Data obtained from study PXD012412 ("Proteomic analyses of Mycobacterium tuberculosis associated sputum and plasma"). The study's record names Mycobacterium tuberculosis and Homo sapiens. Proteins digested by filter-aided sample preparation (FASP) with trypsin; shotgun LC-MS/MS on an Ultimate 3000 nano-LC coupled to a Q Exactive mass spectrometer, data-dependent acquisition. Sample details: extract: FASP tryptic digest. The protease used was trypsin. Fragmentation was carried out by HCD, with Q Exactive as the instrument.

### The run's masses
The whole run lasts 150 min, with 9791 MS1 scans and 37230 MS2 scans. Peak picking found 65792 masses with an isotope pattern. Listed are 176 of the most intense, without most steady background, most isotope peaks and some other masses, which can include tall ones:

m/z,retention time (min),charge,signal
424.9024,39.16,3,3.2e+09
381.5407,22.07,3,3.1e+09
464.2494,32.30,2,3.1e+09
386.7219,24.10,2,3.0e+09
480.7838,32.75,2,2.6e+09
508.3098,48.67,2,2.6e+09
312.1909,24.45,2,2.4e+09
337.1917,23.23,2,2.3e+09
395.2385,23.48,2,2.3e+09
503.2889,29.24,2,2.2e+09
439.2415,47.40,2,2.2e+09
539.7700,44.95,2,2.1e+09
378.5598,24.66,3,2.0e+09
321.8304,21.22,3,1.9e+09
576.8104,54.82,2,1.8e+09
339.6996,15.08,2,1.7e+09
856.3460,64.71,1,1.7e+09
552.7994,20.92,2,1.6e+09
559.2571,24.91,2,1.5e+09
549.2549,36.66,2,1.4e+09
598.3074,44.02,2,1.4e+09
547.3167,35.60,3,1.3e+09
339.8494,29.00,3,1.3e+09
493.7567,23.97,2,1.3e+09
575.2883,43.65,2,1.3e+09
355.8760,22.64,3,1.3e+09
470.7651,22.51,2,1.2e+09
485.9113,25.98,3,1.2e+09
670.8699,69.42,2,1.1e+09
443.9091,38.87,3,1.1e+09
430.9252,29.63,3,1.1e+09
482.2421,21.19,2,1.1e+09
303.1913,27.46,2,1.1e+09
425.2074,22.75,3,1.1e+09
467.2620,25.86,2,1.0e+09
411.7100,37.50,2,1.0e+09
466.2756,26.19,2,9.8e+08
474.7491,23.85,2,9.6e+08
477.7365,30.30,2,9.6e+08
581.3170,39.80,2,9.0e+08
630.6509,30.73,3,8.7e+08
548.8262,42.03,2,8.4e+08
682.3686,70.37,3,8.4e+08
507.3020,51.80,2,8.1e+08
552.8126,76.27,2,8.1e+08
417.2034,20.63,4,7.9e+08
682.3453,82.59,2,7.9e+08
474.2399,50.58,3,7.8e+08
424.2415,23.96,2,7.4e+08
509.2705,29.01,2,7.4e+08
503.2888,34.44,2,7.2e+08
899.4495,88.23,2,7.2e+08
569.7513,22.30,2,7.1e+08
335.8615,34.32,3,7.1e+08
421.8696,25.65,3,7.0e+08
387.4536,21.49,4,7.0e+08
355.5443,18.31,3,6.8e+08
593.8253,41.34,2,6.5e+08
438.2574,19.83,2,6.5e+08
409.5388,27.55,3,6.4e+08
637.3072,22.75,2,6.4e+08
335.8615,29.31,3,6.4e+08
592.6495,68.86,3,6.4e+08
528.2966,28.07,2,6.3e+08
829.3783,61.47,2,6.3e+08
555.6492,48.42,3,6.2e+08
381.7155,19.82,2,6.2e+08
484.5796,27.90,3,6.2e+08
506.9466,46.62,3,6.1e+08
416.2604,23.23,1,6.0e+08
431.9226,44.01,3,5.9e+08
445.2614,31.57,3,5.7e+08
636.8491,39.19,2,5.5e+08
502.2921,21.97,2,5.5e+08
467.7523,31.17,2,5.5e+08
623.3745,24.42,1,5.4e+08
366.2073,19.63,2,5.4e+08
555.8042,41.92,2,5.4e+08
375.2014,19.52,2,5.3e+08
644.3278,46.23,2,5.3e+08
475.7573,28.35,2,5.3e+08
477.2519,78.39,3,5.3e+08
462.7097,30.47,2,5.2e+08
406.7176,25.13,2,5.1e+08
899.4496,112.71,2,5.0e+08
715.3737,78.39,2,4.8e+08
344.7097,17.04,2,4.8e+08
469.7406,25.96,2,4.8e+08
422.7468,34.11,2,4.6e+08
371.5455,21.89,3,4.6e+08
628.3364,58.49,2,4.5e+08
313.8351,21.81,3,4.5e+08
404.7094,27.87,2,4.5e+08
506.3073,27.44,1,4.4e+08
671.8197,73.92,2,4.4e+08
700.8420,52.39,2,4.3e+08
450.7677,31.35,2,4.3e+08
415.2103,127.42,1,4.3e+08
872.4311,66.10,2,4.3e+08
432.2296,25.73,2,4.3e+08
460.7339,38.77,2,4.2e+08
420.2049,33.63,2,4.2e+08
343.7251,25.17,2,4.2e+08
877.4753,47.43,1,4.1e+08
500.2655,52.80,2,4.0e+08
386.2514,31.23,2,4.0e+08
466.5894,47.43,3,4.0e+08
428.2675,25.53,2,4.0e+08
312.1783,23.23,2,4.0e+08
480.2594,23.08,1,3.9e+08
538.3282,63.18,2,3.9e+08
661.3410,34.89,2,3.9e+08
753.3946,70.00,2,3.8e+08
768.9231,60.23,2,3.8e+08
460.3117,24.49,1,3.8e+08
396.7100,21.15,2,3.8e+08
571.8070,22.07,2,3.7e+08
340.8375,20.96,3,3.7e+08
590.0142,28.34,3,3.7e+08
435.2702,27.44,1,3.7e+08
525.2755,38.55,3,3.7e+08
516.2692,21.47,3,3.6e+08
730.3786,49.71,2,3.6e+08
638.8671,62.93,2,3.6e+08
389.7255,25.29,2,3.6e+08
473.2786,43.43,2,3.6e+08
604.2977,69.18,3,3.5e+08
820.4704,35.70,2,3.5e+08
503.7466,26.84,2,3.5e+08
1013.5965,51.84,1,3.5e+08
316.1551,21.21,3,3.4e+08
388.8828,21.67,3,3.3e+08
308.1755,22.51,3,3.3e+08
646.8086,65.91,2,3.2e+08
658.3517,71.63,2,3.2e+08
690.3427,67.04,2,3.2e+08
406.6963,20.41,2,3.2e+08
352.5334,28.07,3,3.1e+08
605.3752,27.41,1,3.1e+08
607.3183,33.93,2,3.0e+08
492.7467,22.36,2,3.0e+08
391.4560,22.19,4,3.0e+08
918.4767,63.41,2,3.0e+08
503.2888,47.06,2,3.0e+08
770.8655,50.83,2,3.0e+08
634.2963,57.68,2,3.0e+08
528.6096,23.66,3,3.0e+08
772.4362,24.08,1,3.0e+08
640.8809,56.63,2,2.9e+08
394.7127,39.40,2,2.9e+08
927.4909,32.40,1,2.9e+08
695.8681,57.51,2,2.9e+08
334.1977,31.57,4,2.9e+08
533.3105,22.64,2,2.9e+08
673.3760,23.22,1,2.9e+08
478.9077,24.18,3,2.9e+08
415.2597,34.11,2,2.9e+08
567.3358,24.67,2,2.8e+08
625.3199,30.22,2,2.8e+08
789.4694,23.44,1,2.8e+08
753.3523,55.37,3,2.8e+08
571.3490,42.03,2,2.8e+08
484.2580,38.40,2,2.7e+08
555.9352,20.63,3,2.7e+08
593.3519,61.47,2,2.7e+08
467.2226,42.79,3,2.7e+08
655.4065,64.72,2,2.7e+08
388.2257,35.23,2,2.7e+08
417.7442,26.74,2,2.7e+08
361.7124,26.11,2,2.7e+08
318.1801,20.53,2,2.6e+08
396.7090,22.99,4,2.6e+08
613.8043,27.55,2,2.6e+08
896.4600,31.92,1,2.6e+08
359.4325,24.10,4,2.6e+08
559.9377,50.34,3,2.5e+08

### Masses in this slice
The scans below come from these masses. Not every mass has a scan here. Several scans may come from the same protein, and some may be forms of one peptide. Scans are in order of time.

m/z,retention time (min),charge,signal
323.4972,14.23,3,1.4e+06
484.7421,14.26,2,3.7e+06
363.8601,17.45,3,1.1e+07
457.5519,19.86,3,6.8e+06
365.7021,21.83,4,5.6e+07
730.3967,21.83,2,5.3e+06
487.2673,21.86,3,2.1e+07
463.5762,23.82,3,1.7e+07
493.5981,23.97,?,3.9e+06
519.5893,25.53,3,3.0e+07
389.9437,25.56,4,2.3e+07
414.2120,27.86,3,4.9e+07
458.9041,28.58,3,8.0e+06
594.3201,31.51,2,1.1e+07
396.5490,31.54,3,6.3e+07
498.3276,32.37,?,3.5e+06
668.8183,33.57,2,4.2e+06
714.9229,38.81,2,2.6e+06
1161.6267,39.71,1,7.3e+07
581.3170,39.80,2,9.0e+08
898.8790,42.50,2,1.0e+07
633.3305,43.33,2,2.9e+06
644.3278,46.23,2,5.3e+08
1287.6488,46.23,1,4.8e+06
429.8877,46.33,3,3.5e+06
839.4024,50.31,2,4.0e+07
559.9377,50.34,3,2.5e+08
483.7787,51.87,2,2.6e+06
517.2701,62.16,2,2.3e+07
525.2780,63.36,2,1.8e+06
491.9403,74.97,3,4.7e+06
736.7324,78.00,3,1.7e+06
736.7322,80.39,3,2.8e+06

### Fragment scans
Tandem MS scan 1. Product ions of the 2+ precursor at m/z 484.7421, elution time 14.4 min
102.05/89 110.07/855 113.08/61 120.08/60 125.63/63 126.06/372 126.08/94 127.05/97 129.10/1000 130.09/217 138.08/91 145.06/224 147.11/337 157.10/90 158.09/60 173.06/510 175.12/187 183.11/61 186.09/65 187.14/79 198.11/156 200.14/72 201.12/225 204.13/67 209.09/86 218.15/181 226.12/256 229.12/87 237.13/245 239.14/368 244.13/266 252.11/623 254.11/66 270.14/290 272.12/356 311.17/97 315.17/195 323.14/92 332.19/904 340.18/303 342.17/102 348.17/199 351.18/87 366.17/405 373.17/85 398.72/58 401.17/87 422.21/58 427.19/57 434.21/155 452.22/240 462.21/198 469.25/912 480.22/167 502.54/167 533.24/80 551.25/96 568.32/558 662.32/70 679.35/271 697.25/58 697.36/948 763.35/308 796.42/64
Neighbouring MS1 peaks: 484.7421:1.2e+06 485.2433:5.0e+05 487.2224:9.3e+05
Assignment: DGVEVHNAK (high, 99%)
Fragment ions: 129.10 = y1-H2O, 697.36 = y6, 469.25 = y4, 332.19 = y3, 110.07 = imm H, 252.11 = internal HN, 568.32 = y5, 173.06 = b2, 366.17 = internal EVH, 272.12 = b3, 147.11 = y1, 340.18 = y6-H2O^2, 679.35 = y6-H2O, 244.13 = a3, 237.13 = internal VH, 452.22 = y4-NH3, 201.12 = y2-NH3, 145.06 = a2, 130.09 = y1-NH3, 348.17 = internal EVH-H2O, 315.17 = y3-NH3, 218.15 = y2, 480.22 = internal EVHN, 323.14 = internal HNA, 157.10 = internal GV, 102.05 = imm E, 351.18 = internal VHN, 229.12 = internal VE, 401.17 = b4, 373.17 = a4, 200.14 = y2-H2O, 254.11 = b3-H2O, 186.09 = internal NA, 158.09 = internal NA-CO, 398.72 = y7^2, 422.21 = internal VHNA

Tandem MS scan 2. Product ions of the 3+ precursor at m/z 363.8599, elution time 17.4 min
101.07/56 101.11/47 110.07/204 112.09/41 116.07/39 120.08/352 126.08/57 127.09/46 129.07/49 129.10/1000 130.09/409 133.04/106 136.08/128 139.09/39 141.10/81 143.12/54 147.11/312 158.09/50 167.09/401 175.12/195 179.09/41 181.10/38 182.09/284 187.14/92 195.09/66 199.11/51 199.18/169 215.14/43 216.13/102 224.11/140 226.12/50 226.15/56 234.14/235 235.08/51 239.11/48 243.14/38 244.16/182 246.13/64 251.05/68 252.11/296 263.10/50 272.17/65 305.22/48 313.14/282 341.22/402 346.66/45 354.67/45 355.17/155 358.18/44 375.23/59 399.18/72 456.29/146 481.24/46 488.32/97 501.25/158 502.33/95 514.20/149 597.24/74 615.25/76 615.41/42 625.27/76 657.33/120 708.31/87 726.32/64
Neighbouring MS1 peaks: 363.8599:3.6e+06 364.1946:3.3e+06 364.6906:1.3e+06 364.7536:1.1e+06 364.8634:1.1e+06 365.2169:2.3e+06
Assignment: unknown

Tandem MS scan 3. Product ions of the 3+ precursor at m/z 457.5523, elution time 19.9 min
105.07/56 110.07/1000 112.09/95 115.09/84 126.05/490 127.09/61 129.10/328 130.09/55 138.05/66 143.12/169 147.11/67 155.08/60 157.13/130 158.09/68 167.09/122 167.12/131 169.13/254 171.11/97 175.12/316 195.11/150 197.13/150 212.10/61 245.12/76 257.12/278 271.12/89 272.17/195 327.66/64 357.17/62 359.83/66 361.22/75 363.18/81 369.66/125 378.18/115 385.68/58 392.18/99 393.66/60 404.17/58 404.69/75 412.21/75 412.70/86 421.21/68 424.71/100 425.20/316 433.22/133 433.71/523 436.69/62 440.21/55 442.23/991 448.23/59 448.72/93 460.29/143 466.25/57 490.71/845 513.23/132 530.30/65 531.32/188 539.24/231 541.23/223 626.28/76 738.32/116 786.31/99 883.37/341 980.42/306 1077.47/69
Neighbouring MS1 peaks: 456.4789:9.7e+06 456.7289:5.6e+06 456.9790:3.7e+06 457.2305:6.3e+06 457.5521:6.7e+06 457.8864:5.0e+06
Assignment: VPPPPPC[Carbamidomethyl]C[Carbamidomethyl]H[Carbamidomethyl]PR (fairly high, 90%)
Fragment ions: 110.07 = imm H, 490.71 = y7^2, 883.37 = y6, 175.12 = y1, 980.42 = y7, 169.13 = a2, 539.24 = y8^2, 272.17 = y2, 197.13 = b2, 392.18 = y9^3, 786.31 = y5, 112.09 = imm R-NH3, 626.28 = y4, 1077.47 = y8, 158.09 = y1-NH3, 359.83 = y8^3, 393.66 = y5^2, 466.25 = y3

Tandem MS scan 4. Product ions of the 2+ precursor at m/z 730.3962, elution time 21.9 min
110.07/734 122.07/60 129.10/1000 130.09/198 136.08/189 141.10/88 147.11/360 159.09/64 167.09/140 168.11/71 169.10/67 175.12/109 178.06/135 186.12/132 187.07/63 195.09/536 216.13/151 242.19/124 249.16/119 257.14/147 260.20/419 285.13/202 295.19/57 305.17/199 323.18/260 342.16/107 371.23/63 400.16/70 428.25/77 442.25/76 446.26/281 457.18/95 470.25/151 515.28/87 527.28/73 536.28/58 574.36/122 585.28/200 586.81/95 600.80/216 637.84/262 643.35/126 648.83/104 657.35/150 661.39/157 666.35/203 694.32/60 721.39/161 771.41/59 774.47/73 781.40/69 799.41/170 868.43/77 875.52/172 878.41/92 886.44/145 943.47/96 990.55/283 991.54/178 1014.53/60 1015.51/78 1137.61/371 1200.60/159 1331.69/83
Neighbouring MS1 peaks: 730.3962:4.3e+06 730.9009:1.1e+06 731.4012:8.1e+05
Assignment: KGHFDTLSKGELK (high, 99%)
Fragment ions: 129.10 = y1-H2O, 110.07 = imm H, 195.09 = internal GH, 260.20 = y2, 1137.61 = y10, 147.11 = y1, 990.55 = y9, 446.26 = y4, 637.84 = y11^2, 323.18 = b3, 600.80 = b11^2, 666.35 = y12^2, 285.13 = internal HF, 585.28 = b5, 305.17 = b3-H2O, 130.09 = y1-NH3, 875.52 = y8, 799.41 = b7, 721.39 = prec-H2O^2, 1200.60 = b11, 661.39 = y6, 470.25 = b4, 216.13 = internal SK, 657.35 = b12^2, 257.14 = internal HF-CO, 886.44 = b8, 167.09 = internal GH-CO, 186.12 = b2, 242.19 = y2-H2O, 574.36 = y5, 342.16 = internal GHF, 648.83 = b12-NH3^2, 457.18 = internal GHFD, 1331.69 = y12, 428.25 = y4-H2O, 868.43 = b8-H2O, 442.25 = a4, 774.47 = y7, 527.28 = b10-H2O^2, 168.11 = b2-H2O, 400.16 = internal HFD, 781.40 = b7-H2O, 169.10 = b2-NH3, 371.23 = y3-H2O, 187.07 = internal GE, 1014.53 = b9, 536.28 = b10^2, 295.19 = a3

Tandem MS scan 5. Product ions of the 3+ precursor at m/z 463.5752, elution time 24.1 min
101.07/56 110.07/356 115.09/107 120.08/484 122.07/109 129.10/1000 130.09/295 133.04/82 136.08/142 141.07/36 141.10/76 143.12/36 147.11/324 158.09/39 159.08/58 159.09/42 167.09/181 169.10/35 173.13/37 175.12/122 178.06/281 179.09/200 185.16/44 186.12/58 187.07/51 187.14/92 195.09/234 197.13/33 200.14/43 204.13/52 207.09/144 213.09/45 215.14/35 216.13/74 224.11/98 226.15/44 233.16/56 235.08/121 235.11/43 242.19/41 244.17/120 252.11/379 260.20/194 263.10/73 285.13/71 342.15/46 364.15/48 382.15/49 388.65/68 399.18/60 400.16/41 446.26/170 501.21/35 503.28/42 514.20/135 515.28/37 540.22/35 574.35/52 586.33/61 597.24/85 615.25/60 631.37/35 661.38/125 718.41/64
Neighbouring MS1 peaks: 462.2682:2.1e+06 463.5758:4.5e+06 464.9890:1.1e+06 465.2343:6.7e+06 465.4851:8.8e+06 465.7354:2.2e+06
Relative to scan 4, this peptide measures about 71.07 Da lighter. Shared peaks include that scan's y1, y2, y4, y5 and y6. Moved by the same mass: scan 4's b3 to 252.11 (b2 here), b4 to 399.18 (b3 here), b5 to 514.20 (b4 here).
Assignment: GH[Carbamidomethyl]FDTLSKGELK (low, 60%); else [Carbamidomethyl]-GHFDTLSKGELK (very low, 15%)
The fragments leave the site open.
Fragment ions, assuming the first: 129.10 = y1-H2O, 120.08 = imm F, 252.11 = b2, 110.07 = imm H, 147.11 = y1, 130.09 = y1-NH3, 260.20 = y2, 446.26 = y4, 514.20 = b4, 661.38 = y6, 224.11 = a2, 597.24 = b5-H2O, 399.18 = b3, 615.25 = b5, 574.35 = y5, 364.15 = internal FDT, 242.19 = y2-H2O

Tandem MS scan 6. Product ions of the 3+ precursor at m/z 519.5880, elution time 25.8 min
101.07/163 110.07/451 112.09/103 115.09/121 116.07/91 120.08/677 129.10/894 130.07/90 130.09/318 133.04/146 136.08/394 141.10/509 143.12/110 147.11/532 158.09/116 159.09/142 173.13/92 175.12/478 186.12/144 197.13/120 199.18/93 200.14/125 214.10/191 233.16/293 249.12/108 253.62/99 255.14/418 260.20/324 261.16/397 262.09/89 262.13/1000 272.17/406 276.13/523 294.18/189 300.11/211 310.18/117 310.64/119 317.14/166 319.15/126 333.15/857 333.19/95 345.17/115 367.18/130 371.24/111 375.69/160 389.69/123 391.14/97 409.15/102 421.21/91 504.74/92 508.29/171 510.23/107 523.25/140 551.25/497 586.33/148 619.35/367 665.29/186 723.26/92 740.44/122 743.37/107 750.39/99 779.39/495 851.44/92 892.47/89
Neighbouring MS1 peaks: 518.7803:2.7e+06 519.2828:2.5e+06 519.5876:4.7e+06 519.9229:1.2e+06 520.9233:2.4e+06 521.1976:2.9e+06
Assignment: C[Carbamidomethyl]RPHNIC[Carbamidomethyl]TFVPR (high, 99%)
Fragment ions: 333.15 = b5^2, 120.08 = imm F, 276.13 = b4^2, 551.25 = b4, 779.39 = y6, 175.12 = y1, 110.07 = imm H, 255.14 = y2-NH3, 272.17 = y2, 619.35 = y5, 300.11 = b2-NH3, 665.29 = b5, 317.14 = b2, 133.04 = a1, 186.12 = y3^2, 523.25 = a4, 389.69 = b6^2, 197.13 = internal VP, 158.09 = y1-NH3, 371.24 = y3, 249.12 = internal TF, 112.09 = imm R-NH3, 409.15 = internal C[Carbamidomethyl]TF, 391.14 = internal C[Carbamidomethyl]TF-H2O, 892.47 = y7

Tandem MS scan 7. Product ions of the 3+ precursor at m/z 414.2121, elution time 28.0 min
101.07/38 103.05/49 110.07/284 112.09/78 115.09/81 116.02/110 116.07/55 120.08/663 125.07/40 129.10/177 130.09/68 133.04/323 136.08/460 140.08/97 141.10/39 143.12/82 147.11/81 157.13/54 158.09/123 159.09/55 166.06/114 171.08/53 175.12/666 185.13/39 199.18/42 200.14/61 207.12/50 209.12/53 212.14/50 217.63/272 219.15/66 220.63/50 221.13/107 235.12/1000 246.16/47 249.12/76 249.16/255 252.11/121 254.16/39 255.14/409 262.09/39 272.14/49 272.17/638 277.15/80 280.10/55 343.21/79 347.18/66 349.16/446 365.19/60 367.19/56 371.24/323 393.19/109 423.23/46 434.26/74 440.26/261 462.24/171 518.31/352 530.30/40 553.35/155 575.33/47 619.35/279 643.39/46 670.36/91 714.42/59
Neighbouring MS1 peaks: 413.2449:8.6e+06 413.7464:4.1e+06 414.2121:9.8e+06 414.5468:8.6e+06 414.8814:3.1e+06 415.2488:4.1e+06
Compared with scan 6, this peptide measures about 316.13 Da lighter. Shared peaks include that scan's y1, y2, y3 and y5. Moved by the same mass: that scan's b4 to 235.12 (b2 here), b5 to 349.16 (b3 here).
Assignment: PHNIC[Carbamidomethyl]TFVPR (high, 99%)
Fragment ions: 235.12 = b2, 175.12 = y1, 120.08 = imm F, 272.17 = y2, 349.16 = b3, 255.14 = y2-NH3, 518.31 = y4, 371.24 = y3, 133.04 = imm C(cam), 110.07 = imm H, 619.35 = y5, 462.24 = b4, 158.09 = y1-NH3, 252.11 = internal HN, 221.13 = internal TF-CO, 112.09 = imm R-NH3, 249.12 = internal TF, 365.19 = internal HNI, 207.12 = a2, 254.16 = y2-H2O

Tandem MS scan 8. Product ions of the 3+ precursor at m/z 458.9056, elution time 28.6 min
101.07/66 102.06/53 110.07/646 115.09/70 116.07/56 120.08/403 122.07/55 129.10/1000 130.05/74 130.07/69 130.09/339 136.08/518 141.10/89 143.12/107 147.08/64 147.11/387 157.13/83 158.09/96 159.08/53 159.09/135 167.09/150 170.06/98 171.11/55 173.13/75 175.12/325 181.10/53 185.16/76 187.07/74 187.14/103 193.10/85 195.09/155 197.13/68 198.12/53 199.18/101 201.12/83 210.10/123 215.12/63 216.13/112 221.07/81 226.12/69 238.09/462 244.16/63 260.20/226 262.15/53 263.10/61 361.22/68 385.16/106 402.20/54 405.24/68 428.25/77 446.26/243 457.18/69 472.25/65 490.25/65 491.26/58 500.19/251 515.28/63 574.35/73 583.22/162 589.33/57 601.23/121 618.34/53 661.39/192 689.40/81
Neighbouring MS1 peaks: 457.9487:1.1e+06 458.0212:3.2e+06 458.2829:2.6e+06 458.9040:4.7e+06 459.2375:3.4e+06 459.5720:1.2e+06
Relative to scan 4, the neutral mass is about 85.08 Da lighter. Recurring here: scan 4's y1, y2, y4, y5 and y6. Shifted by that mass: that scan's b3 to 238.09 (b2 here), b4 to 385.16 (b3 here), b5 to 500.19 (b4 here).
Assignment: [Carbamyl]-GHFDTLSKGELK (fairly high, 85%)
Fragment ions: 129.10 = y1-H2O, 110.07 = imm H, 238.09 = b2, 120.08 = imm F, 147.11 = y1, 130.09 = y1-NH3, 500.19 = b4, 446.26 = y4, 260.20 = y2, 661.39 = y6, 583.22 = b5-H2O, 210.10 = a2, 601.23 = b5, 216.13 = internal SK, 385.16 = b3, 201.12 = internal LS, 428.25 = y4-H2O, 173.13 = internal LS-CO, 187.07 = internal GE, 574.35 = y5, 263.10 = internal FD, 402.20 = internal SKGE, 159.08 = internal GE-CO, 198.12 = internal SK-H2O, 102.06 = imm E

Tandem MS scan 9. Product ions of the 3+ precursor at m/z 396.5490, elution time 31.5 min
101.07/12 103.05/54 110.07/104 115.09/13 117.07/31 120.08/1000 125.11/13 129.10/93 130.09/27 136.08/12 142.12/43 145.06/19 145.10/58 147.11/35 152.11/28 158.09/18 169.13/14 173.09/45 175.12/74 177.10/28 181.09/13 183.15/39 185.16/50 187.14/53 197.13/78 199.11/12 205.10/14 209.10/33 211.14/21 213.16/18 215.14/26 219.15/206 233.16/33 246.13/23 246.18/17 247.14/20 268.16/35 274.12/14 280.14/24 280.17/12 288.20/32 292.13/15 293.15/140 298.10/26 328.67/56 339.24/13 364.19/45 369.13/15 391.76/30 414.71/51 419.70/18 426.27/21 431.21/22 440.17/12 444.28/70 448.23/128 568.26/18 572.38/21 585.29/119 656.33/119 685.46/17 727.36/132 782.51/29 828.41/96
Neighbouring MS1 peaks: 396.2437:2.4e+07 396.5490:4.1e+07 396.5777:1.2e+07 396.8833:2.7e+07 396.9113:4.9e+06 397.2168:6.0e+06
Assignment: FVLTAAHC[Carbamidomethyl]LR (high, 99%)
Fragment ions: 120.08 = imm F, 219.15 = a2, 293.15 = y4^2, 727.36 = y6, 448.23 = y3, 656.33 = y5, 585.29 = y4, 110.07 = imm H, 828.41 = y7, 197.13 = internal LT-H2O, 175.12 = y1, 145.10 = internal TA-CO, 328.67 = y5^2, 187.14 = internal LT-CO, 414.71 = y7^2, 185.16 = internal VL-CO, 364.19 = y6^2, 173.09 = internal TA, 209.10 = internal AH, 288.20 = y2, 298.10 = internal HC[Carbamidomethyl], 215.14 = internal LT, 280.14 = internal AAH, 246.13 = internal C[Carbamidomethyl]L-CO, 431.21 = y3-NH3, 247.14 = b2, 158.09 = y1-NH3, 213.16 = internal VL, 568.26 = y4-NH3, 369.13 = internal AHC[Carbamidomethyl], 274.12 = internal C[Carbamidomethyl]L, 440.17 = internal AAHC[Carbamidomethyl]

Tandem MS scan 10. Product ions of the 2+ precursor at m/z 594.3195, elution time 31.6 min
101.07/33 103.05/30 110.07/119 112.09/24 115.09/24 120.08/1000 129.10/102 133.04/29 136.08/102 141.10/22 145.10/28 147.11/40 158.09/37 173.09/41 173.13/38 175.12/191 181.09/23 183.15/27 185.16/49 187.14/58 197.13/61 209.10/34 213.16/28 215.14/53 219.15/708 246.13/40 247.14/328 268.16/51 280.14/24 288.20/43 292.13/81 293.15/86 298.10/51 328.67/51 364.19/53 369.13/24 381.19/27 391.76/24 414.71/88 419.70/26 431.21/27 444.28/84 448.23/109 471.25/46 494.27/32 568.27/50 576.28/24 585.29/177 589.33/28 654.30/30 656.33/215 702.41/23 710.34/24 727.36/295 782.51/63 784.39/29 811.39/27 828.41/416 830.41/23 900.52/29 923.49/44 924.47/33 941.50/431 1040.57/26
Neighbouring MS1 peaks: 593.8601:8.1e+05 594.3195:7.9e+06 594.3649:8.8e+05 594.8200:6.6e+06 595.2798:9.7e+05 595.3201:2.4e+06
Same neutral mass as scan 9, in a different charge state and at about the same time. Shared peaks include scan 9's y3, y4, y5, y5^2, y6, y6^2, y7 and y7^2.
Assignment: FVLTAAHC[Carbamidomethyl]LR (high, 99%)
Fragment ions: 120.08 = imm F, 219.15 = a2, 941.50 = y8, 828.41 = y7, 247.14 = b2, 727.36 = y6, 656.33 = y5, 175.12 = y1, 585.29 = y4, 110.07 = imm H, 448.23 = y3, 414.71 = y7^2, 197.13 = internal LT-H2O, 187.14 = internal LT-CO, 364.19 = y6^2, 215.14 = internal LT, 298.10 = internal HC[Carbamidomethyl], 328.67 = y5^2, 568.27 = y4-NH3, 185.16 = internal VL-CO, 471.25 = y8^2, 923.49 = y8-H2O, 288.20 = y2, 173.09 = internal TA, 158.09 = y1-NH3, 209.10 = internal AH, 924.47 = y8-NH3, 133.04 = imm C(cam), 145.10 = internal TA-CO, 213.16 = internal VL, 431.21 = y3-NH3, 811.39 = y7-NH3, 381.19 = internal TAAH, 1040.57 = y9, 112.09 = imm R-NH3, 710.34 = y6-NH3, 280.14 = internal AAH, 369.13 = internal AHC[Carbamidomethyl]

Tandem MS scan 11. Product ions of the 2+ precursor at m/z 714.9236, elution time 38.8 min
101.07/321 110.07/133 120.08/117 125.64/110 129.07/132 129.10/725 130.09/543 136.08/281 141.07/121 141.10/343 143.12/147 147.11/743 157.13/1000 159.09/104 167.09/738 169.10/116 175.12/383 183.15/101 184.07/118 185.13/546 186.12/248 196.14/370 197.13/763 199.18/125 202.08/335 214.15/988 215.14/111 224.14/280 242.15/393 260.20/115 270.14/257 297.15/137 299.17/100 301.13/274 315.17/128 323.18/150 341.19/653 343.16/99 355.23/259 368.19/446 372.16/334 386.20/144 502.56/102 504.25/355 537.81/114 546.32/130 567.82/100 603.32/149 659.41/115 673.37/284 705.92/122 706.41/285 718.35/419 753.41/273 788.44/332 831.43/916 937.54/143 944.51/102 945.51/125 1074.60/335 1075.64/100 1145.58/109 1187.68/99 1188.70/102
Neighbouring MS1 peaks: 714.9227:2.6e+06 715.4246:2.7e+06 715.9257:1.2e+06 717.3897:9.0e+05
Assignment: QLLTK[Carbamidomethyl]ELANTIK (medium, 70%)
Fragment ions: 214.15 = a2, 147.11 = y1, 129.10 = y1-H2O, 130.09 = y1-NH3, 242.15 = b2, 1074.60 = y9, 788.44 = y7, 101.07 = a1, 706.41 = prec-NH3^2, 224.14 = b2-H2O, 753.41 = b6-NH3, 355.23 = b3, 937.54 = b8-NH3, 546.32 = y5, 705.92 = prec-H2O^2, 659.41 = y6, 260.20 = y2, 537.81 = y9^2, 299.17 = internal LAN, 1187.68 = y10

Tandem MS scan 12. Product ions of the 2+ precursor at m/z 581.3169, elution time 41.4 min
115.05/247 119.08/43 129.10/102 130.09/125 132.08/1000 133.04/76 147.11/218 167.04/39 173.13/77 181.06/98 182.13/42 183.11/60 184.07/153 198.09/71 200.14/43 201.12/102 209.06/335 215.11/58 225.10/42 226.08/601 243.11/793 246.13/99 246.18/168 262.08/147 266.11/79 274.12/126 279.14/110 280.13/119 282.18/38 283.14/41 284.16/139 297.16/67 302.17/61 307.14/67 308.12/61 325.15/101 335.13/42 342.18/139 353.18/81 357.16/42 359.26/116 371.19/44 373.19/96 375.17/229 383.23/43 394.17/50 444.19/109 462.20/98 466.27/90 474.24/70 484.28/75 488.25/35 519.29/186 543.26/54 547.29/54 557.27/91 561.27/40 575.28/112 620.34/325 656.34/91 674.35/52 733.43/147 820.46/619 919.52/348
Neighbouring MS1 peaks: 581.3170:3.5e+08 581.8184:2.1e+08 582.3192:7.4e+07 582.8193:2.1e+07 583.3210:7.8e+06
Assignment: NQVSLTC[Carbamidomethyl]LVK (high, 99%)
Fragment ions: 243.11 = b2, 820.46 = y7, 226.08 = b2-NH3, 919.52 = y8, 620.34 = y5, 375.17 = internal LTC[Carbamidomethyl], 147.11 = y1, 519.29 = y4, 246.18 = y2, 262.08 = internal TC[Carbamidomethyl], 733.43 = y6, 284.16 = internal SLT-H2O, 342.18 = b3, 274.12 = internal C[Carbamidomethyl]L, 130.09 = y1-NH3, 359.26 = y3, 201.12 = internal SL, 129.10 = y1-H2O, 325.15 = b3-NH3, 246.13 = internal C[Carbamidomethyl]L-CO, 462.20 = internal SLTC[Carbamidomethyl], 373.19 = internal C[Carbamidomethyl]LV, 173.13 = internal SL-CO, 133.04 = imm C(cam), 474.24 = internal TC[Carbamidomethyl]LV, 302.17 = internal SLT, 183.11 = internal SL-H2O, 215.11 = a2, 357.16 = internal LTC[Carbamidomethyl]-H2O, 225.10 = b2-H2O, 488.25 = internal LTC[Carbamidomethyl]L

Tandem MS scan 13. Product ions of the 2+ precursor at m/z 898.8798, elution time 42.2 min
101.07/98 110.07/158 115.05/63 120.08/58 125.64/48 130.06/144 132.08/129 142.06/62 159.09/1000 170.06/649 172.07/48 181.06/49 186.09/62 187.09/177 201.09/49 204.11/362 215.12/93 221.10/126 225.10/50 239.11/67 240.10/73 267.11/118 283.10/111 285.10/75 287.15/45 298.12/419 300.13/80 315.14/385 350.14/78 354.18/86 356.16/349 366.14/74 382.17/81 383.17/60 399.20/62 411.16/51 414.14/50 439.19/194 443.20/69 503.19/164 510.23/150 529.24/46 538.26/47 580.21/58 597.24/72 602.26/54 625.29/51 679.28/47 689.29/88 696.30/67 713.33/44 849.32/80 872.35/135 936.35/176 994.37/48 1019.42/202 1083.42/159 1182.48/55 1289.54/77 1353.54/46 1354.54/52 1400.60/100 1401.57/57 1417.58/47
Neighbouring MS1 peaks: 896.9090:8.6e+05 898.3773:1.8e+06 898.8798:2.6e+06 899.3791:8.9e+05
Assignment: WQEGNVFSC[Carbamidomethyl]SVM[Oxidation]HEA (fairly high, 90%)
Fragment ions: 159.09 = imm W, 298.12 = b2-NH3, 315.14 = b2, 356.16 = y3, 1019.42 = y9-CH4SO, 439.19 = y4-CH4SO, 936.35 = y8, 503.19 = y4, 1083.42 = y9, 110.07 = imm H, 872.35 = y8-CH4SO, 267.11 = internal HE, 101.07 = imm Q, 689.29 = y6, 849.32 = y7, 285.10 = internal M[Oxidation]H, 597.24 = b5-H2O, 239.11 = internal HE-CO, 696.30 = b6-H2O, 120.08 = imm F, 1182.48 = y10, 602.26 = y5, 1354.54 = y12 M+1, 414.14 = internal M[Oxidation]HE, 201.09 = y2-H2O, 172.07 = internal GN, 538.26 = y5-CH4SO, 1353.54 = y12, 287.15 = a2

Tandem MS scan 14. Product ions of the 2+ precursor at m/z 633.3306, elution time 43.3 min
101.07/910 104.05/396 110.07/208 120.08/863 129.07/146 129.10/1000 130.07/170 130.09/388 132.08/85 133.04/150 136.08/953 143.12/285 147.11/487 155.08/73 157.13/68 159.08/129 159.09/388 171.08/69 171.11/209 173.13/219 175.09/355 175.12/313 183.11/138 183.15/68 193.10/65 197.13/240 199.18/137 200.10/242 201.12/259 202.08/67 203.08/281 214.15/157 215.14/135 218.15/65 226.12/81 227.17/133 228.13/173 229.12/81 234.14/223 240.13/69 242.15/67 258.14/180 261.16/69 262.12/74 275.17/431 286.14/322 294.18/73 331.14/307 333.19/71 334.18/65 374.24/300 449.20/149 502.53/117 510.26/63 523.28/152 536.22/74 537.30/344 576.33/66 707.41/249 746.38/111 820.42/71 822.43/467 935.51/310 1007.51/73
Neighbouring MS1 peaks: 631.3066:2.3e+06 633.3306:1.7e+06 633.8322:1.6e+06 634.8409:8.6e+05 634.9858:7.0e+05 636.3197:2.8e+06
Assignment: MAQIDGLYVGAK (high, 99%)
Fragment ions: 129.10 = y1-H2O, 136.08 = imm Y, 101.07 = imm Q, 147.11 = y1, 822.43 = y8, 275.17 = y3, 104.05 = imm M, 130.09 = y1-NH3, 175.09 = a2, 537.30 = y5, 286.14 = internal IDG, 935.51 = y9, 331.14 = b3, 374.24 = y4, 143.12 = internal GL-CO, 203.08 = b2, 201.12 = y2-NH3, 707.41 = y7, 200.10 = internal AQ, 171.11 = internal GL, 258.14 = y3-NH3, 228.13 = internal VGA, 214.15 = internal QI-CO, 523.28 = y10-H2O^2, 449.20 = internal DGLY, 129.07 = internal GA, 229.12 = internal ID, 242.15 = internal QI, 218.15 = y2

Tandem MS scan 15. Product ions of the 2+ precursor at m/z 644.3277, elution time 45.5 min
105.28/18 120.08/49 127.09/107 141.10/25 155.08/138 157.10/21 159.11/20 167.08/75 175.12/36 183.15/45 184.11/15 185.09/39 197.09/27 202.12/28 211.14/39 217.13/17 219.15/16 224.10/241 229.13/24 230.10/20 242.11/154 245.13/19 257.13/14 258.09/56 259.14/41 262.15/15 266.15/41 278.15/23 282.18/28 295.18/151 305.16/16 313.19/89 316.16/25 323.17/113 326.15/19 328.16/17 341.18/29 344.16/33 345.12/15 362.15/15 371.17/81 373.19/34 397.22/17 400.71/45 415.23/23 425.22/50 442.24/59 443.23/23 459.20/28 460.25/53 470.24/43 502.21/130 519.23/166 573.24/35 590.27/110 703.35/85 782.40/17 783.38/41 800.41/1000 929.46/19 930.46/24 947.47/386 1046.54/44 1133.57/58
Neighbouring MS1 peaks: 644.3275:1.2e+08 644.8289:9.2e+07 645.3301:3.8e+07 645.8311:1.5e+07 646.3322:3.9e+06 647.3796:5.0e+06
Assignment: GPSVFPLAPC[Carbamidomethyl]SR (high, 99%)
Fragment ions: 800.41 = y7, 947.47 = y8, 224.10 = b3-H2O, 519.23 = y4, 242.11 = b3, 155.08 = b2, 502.21 = y4-NH3, 323.17 = b4-H2O, 590.27 = y5, 127.09 = a2, 313.19 = a4, 703.35 = y6, 167.08 = internal PS-H2O, 1133.57 = y10, 258.09 = internal PC[Carbamidomethyl], 120.08 = imm F, 400.71 = y7^2, 183.15 = internal PL-CO, 1046.54 = y9, 470.24 = b5-H2O, 783.38 = y7-NH3, 211.14 = internal PL, 185.09 = internal PS, 175.12 = y1, 573.24 = y5-NH3, 341.18 = b4, 282.18 = internal PLA, 930.46 = y8-NH3, 157.10 = internal PS-CO, 230.10 = internal PC[Carbamidomethyl]-CO, 245.13 = y2-NH3, 929.46 = y8-H2O, 782.40 = y7-H2O, 345.12 = internal PC[Carbamidomethyl]S, 262.15 = y2

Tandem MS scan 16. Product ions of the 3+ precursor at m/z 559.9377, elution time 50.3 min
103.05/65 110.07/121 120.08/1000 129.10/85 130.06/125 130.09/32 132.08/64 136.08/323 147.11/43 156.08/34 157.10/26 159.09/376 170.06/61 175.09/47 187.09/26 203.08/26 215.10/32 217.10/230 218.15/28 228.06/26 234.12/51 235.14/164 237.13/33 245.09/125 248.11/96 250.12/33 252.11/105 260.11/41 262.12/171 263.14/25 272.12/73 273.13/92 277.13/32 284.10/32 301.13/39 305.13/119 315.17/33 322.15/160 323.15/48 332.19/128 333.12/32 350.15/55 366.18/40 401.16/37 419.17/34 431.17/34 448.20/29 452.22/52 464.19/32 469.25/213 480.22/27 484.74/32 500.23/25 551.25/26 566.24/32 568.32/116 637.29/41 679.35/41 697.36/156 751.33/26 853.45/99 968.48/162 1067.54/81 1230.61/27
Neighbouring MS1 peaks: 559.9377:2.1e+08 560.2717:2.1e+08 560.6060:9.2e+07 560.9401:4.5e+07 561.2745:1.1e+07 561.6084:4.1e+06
Relative to scan 1, this peptide measures about 709.32 Da heavier. Recurring here: that scan's y1, y2, y3, y4, y5 and y6.
Assignment: FNWYVDGVEVHNAK (high, 99%)
Fragment ions: 120.08 = imm F, 159.09 = imm W, 136.08 = imm Y, 469.25 = y4, 262.12 = b2, 968.48 = y9, 322.15 = internal WY-CO, 697.36 = y6, 332.19 = y3, 245.09 = b2-NH3, 110.07 = imm H, 568.32 = y5, 252.11 = internal HN, 853.45 = y8, 273.13 = internal NW-CO, 129.10 = y1-H2O, 1067.54 = y10, 272.12 = internal VDG, 350.15 = internal WY, 452.22 = y4-NH3, 234.12 = a2, 323.15 = internal HNA, 147.11 = y1, 679.35 = y6-H2O, 366.18 = internal EVH, 301.13 = internal NW, 401.16 = internal DGVE, 431.17 = b3-NH3, 315.17 = y3-NH3, 237.13 = internal VH, 464.19 = internal NWY, 215.10 = internal VD, 130.09 = y1-NH3, 484.74 = y9^2, 448.20 = b3, 218.15 = y2, 480.22 = internal EVHN, 1230.61 = y11, 157.10 = internal GV

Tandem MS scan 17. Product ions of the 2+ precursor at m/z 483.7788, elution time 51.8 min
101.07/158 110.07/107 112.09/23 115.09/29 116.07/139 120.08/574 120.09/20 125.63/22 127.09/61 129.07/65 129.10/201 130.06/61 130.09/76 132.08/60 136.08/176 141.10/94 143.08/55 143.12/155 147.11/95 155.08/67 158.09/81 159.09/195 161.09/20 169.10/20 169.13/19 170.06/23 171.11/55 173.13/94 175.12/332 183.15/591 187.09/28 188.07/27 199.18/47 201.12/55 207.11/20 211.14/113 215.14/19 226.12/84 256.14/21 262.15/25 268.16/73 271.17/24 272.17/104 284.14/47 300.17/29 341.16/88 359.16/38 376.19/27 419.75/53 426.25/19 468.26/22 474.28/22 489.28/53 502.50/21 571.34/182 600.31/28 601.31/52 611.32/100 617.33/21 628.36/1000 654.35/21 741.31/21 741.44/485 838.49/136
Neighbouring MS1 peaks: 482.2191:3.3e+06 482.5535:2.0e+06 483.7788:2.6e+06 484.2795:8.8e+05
Assignment: GAPLGPWLR (high, 99%)
Fragment ions: 628.36 = y5, 183.15 = internal PL-CO, 741.44 = y6, 175.12 = y1, 159.09 = imm W, 571.34 = y4, 101.07 = a2, 143.12 = internal LG-CO, 838.49 = y7, 211.14 = internal PL, 272.17 = internal WL-CO, 611.32 = y5-NH3, 141.10 = internal AP-CO, 341.16 = internal GPW, 226.12 = b3, 158.09 = y1-NH3, 268.16 = internal PLG, 155.08 = internal GP, 129.07 = b2, 127.09 = internal GP-CO, 171.11 = internal LG, 419.75 = y7^2, 284.14 = internal PW, 300.17 = internal WL, 271.17 = y2-NH3, 112.09 = imm R-NH3, 474.28 = y3, 256.14 = internal PW-CO, 169.10 = internal AP

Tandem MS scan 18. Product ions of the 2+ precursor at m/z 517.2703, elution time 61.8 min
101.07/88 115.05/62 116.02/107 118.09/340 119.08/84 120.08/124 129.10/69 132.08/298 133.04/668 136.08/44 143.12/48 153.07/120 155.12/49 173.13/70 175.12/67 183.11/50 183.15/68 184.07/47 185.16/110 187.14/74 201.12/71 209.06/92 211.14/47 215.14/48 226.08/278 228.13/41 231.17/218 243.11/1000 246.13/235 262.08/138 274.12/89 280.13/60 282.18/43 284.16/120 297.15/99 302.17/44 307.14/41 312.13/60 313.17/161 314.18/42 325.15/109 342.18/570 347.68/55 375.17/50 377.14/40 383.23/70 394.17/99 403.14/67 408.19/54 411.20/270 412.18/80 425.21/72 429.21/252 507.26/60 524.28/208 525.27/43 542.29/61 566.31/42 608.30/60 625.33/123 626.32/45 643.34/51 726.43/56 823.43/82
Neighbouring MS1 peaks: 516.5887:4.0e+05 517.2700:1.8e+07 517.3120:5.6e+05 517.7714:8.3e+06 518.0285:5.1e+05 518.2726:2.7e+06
Relative to scan 12, the neutral mass is about 128.09 Da lighter. Shared peaks include that scan's b2 and b3. Shifted by that mass: that scan's y2 to 118.09 (y1 here), y3 to 231.17 (y2 here).
Assignment: NQVSLTC[Carbamidomethyl]LV (high, 99%)
Fragment ions: 243.11 = b2, 133.04 = imm C(cam), 342.18 = b3, 118.09 = y1, 226.08 = b2-NH3, 411.20 = b4-H2O, 429.21 = b4, 246.13 = internal C[Carbamidomethyl]L-CO, 231.17 = y2, 524.28 = b5-H2O, 262.08 = internal TC[Carbamidomethyl], 625.33 = b6-H2O, 284.16 = internal SLT-H2O, 325.15 = b3-NH3, 274.12 = internal C[Carbamidomethyl]L, 101.07 = imm Q, 412.18 = b4-NH3, 187.14 = internal LT-CO, 201.12 = internal SL, 173.13 = internal SL-CO, 542.29 = b5, 643.34 = b6, 183.11 = internal SL-H2O, 375.17 = internal LTC[Carbamidomethyl], 215.14 = internal LT, 302.17 = internal SLT, 525.27 = b5-NH3, 314.18 = a3, 228.13 = internal QV

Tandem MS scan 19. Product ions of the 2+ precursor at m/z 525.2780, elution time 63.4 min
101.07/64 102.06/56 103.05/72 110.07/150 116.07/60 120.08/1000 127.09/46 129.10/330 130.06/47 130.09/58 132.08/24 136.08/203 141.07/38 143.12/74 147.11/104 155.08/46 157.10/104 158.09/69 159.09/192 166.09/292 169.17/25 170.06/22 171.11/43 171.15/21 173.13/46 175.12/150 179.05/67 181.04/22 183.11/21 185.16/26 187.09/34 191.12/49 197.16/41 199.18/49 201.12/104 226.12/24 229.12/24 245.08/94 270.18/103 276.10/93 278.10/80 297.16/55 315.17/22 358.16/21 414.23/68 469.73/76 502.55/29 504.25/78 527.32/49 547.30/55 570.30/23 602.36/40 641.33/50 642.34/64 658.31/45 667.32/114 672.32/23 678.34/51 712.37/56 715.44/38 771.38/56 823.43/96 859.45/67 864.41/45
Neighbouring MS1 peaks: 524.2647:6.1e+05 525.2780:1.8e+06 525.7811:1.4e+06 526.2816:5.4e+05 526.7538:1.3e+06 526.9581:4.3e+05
Assignment: DKAVIDEIF (fairly high, 85%)
Fragment ions: 120.08 = imm F, 166.09 = y1, 414.23 = b4, 642.34 = b6, 102.06 = imm E, 771.38 = b7, 297.16 = b3-H2O, 527.32 = b5, 226.12 = b2-H2O, 315.17 = b3, 358.16 = internal IDE

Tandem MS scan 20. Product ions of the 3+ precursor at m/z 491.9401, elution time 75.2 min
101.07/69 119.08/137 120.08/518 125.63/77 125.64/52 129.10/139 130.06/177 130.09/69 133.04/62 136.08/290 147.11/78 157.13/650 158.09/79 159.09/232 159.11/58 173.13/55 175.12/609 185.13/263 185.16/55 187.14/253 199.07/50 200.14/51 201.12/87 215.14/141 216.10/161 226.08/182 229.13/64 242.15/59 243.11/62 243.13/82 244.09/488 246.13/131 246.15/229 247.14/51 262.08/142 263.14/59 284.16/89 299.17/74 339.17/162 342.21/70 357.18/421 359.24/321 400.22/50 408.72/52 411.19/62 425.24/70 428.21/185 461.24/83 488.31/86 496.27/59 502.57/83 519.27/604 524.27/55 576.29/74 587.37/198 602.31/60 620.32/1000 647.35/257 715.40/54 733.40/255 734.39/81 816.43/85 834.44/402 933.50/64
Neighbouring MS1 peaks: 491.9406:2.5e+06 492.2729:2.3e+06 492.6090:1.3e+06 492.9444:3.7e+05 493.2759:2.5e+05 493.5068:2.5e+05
Assignment: ALNELVTLTC[Carbamidomethyl]LAR (high, 99%)
Fragment ions: 620.32 = y5, 157.13 = a2, 175.12 = y1, 519.27 = y4, 244.09 = internal NE, 357.18 = internal LNE, 834.44 = y7, 359.24 = y3, 185.13 = b2, 733.40 = y6, 187.14 = internal TL-CO, 246.15 = y2, 428.21 = b4, 226.08 = internal NE-H2O, 339.17 = internal LNE-H2O, 216.10 = internal NE-CO, 262.08 = internal TC[Carbamidomethyl], 215.14 = internal TL, 201.12 = internal VT, 816.43 = y7-H2O, 243.13 = internal EL, 158.09 = y1-NH3, 299.17 = b3, 229.13 = y2-NH3, 133.04 = imm C(cam), 411.19 = b4-NH3, 602.31 = y5-H2O, 173.13 = internal VT-CO, 524.27 = b5-NH3, 715.40 = y6-H2O

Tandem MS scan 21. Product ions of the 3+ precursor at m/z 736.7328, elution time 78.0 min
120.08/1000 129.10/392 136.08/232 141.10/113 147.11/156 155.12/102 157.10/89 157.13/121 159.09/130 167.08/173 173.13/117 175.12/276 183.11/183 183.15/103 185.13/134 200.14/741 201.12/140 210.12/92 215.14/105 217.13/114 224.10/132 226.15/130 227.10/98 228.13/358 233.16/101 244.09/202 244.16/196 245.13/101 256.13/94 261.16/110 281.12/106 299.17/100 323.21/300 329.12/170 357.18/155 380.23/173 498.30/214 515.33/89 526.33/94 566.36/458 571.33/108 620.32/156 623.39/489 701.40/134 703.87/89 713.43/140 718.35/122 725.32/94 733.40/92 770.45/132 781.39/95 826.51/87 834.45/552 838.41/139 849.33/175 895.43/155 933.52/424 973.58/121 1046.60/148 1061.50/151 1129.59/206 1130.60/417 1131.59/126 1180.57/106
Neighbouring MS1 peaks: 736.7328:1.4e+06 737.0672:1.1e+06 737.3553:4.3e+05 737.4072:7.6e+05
Assignment: C[Carbamidomethyl]PAPE[Carbamidomethyl]LLGGPSVFLFPPKPK (medium, 70%)
Fragment ions: 120.08 = imm F, 566.36 = y5, 129.10 = y1-H2O, 228.13 = internal LGG, 323.21 = internal PPK, 244.16 = y2, 329.12 = b3, 147.11 = y1, 895.43 = b8, 713.43 = y6, 838.41 = b7, 226.15 = y2-H2O, 973.58 = y8, 725.32 = b6, 826.51 = y7

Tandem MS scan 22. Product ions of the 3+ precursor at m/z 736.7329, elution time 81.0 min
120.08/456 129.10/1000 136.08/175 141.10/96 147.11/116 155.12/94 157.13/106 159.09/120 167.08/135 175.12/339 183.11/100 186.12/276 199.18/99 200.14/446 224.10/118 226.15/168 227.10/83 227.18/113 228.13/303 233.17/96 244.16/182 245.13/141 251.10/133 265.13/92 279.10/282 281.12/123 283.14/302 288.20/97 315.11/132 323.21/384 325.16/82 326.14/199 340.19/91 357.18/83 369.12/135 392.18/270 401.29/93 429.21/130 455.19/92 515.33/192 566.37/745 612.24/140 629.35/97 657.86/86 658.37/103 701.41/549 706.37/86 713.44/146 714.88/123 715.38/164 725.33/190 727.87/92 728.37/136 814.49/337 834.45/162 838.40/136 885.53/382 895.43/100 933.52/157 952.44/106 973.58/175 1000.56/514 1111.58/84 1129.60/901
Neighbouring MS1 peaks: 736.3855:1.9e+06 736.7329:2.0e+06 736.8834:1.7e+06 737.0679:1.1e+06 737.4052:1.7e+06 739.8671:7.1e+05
Assignment: [Carbamidomethyl]-C[Carbamidomethyl]PAPELLGGPSVFLFPPKPK (low, 60%)
Fragment ions: 129.10 = y1-H2O, 566.37 = y5, 120.08 = imm F, 725.33 = b6, 244.16 = y2, 973.58 = y8, 226.15 = y2-H2O, 713.44 = y6, 612.24 = b5, 838.40 = b7, 315.11 = b2, 147.11 = y1, 952.44 = b9, 895.43 = b8

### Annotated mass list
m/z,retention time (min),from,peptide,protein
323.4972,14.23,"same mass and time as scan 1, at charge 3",DGVEVHNAK,Immunoglobulin gamma-1 heavy chain (P0DOX5) (or a close relative)
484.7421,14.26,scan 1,DGVEVHNAK,Immunoglobulin gamma-1 heavy chain (P0DOX5) (or a close relative)
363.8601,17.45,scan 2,unknown,-
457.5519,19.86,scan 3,VPPPPPC[Carbamidomethyl]C[Carbamidomethyl]H[Carbamidomethyl]PR,Immunoglobulin alpha-2 heavy chain (P0DOX2) (or a close relative)
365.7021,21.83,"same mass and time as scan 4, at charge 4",KGHFDTLSKGELK,S100A12
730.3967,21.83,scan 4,KGHFDTLSKGELK,S100A12
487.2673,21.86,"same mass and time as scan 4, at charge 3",KGHFDTLSKGELK,S100A12
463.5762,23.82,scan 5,GH[Carbamidomethyl]FDTLSKGELK (uncertain),"S100A12, if the peptide is right"
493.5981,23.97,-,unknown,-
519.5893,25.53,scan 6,C[Carbamidomethyl]RPHNIC[Carbamidomethyl]TFVPR,PRTN3
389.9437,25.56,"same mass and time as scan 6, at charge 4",C[Carbamidomethyl]RPHNIC[Carbamidomethyl]TFVPR,PRTN3
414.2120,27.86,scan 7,PHNIC[Carbamidomethyl]TFVPR,PRTN3
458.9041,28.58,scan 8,[Carbamyl]-GHFDTLSKGELK,S100A12
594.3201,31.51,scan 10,FVLTAAHC[Carbamidomethyl]LR,PRTN3
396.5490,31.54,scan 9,FVLTAAHC[Carbamidomethyl]LR,PRTN3
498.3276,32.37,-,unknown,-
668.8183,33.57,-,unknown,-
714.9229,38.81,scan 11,QLLTK[Carbamidomethyl]ELANTIK (uncertain),"S100A12, if the peptide is right"
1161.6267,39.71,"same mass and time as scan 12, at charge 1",NQVSLTC[Carbamidomethyl]LVK,Immunoglobulin gamma-1 heavy chain (P0DOX5) (or a close relative)
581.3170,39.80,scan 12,NQVSLTC[Carbamidomethyl]LVK,Immunoglobulin gamma-1 heavy chain (P0DOX5) (or a close relative)
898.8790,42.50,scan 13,WQEGNVFSC[Carbamidomethyl]SVM[Oxidation]HEA,IGHG4
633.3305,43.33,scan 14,MAQIDGLYVGAK,PLBD1
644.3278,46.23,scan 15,GPSVFPLAPC[Carbamidomethyl]SR,IGHG4 (or a close relative)
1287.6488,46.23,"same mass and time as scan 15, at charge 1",GPSVFPLAPC[Carbamidomethyl]SR,IGHG4 (or a close relative)
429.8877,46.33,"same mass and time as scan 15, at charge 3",GPSVFPLAPC[Carbamidomethyl]SR,IGHG4 (or a close relative)
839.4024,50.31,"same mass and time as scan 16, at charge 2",FNWYVDGVEVHNAK,Immunoglobulin gamma-1 heavy chain (P0DOX5) (or a close relative)
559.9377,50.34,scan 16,FNWYVDGVEVHNAK,Immunoglobulin gamma-1 heavy chain (P0DOX5) (or a close relative)
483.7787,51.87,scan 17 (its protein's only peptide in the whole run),GAPLGPWLR,PEAK3 (rests on one peptide)
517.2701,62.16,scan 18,NQVSLTC[Carbamidomethyl]LV,Immunoglobulin gamma-1 heavy chain (P0DOX5) (or a close relative)
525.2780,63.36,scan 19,DKAVIDEIF,S100A12
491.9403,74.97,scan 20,ALNELVTLTC[Carbamidomethyl]LAR,Immunoglobulin alpha-2 heavy chain (P0DOX2) (or a close relative)
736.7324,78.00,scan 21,C[Carbamidomethyl]PAPE[Carbamidomethyl]LLGGPSVFLFPPKPK (uncertain),"Immunoglobulin gamma-1 heavy chain (P0DOX5) (or a close relative), if the peptide is right"
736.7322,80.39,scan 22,[Carbamidomethyl]-C[Carbamidomethyl]PAPELLGGPSVFLFPPKPK (uncertain),"Immunoglobulin gamma-1 heavy chain (P0DOX5) (or a close relative), if the peptide is right"

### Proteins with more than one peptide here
- Scans 1, 12, 16 and 18: 4 peptides of Immunoglobulin gamma-1 heavy chain (P0DOX5). These scans cover residues 277-290 and 363-372 of its 449 residues. Each could also come from a close relative. Scans 21 and 22 may belong here too.
- Scans 3 and 20: 2 peptides of Immunoglobulin alpha-2 heavy chain (P0DOX2). These scans cover residues 218-228 and 343-355 of its 455 residues. Each could also come from a close relative.
- Scans 4, 8 and 19: 3 peptides of Protein S100-A12 (S100A12, P80511). These scans cover residues 22-34 and 50-58 of its 92 residues. Scans 5 and 11 may belong here too.
- Scans 6, 7, 9 and 10: 3 peptides of Myeloblastin (PRTN3, P24158). These scans cover residues 65-74 and 182-193 of its 256 residues.
- Scans 13 and 15: 2 peptides of Immunoglobulin heavy constant gamma 4 (IGHG4, P01861). These scans cover residues 5-16 and 297-311 of its 396 residues. 1 of the peptides could also come from a close relative.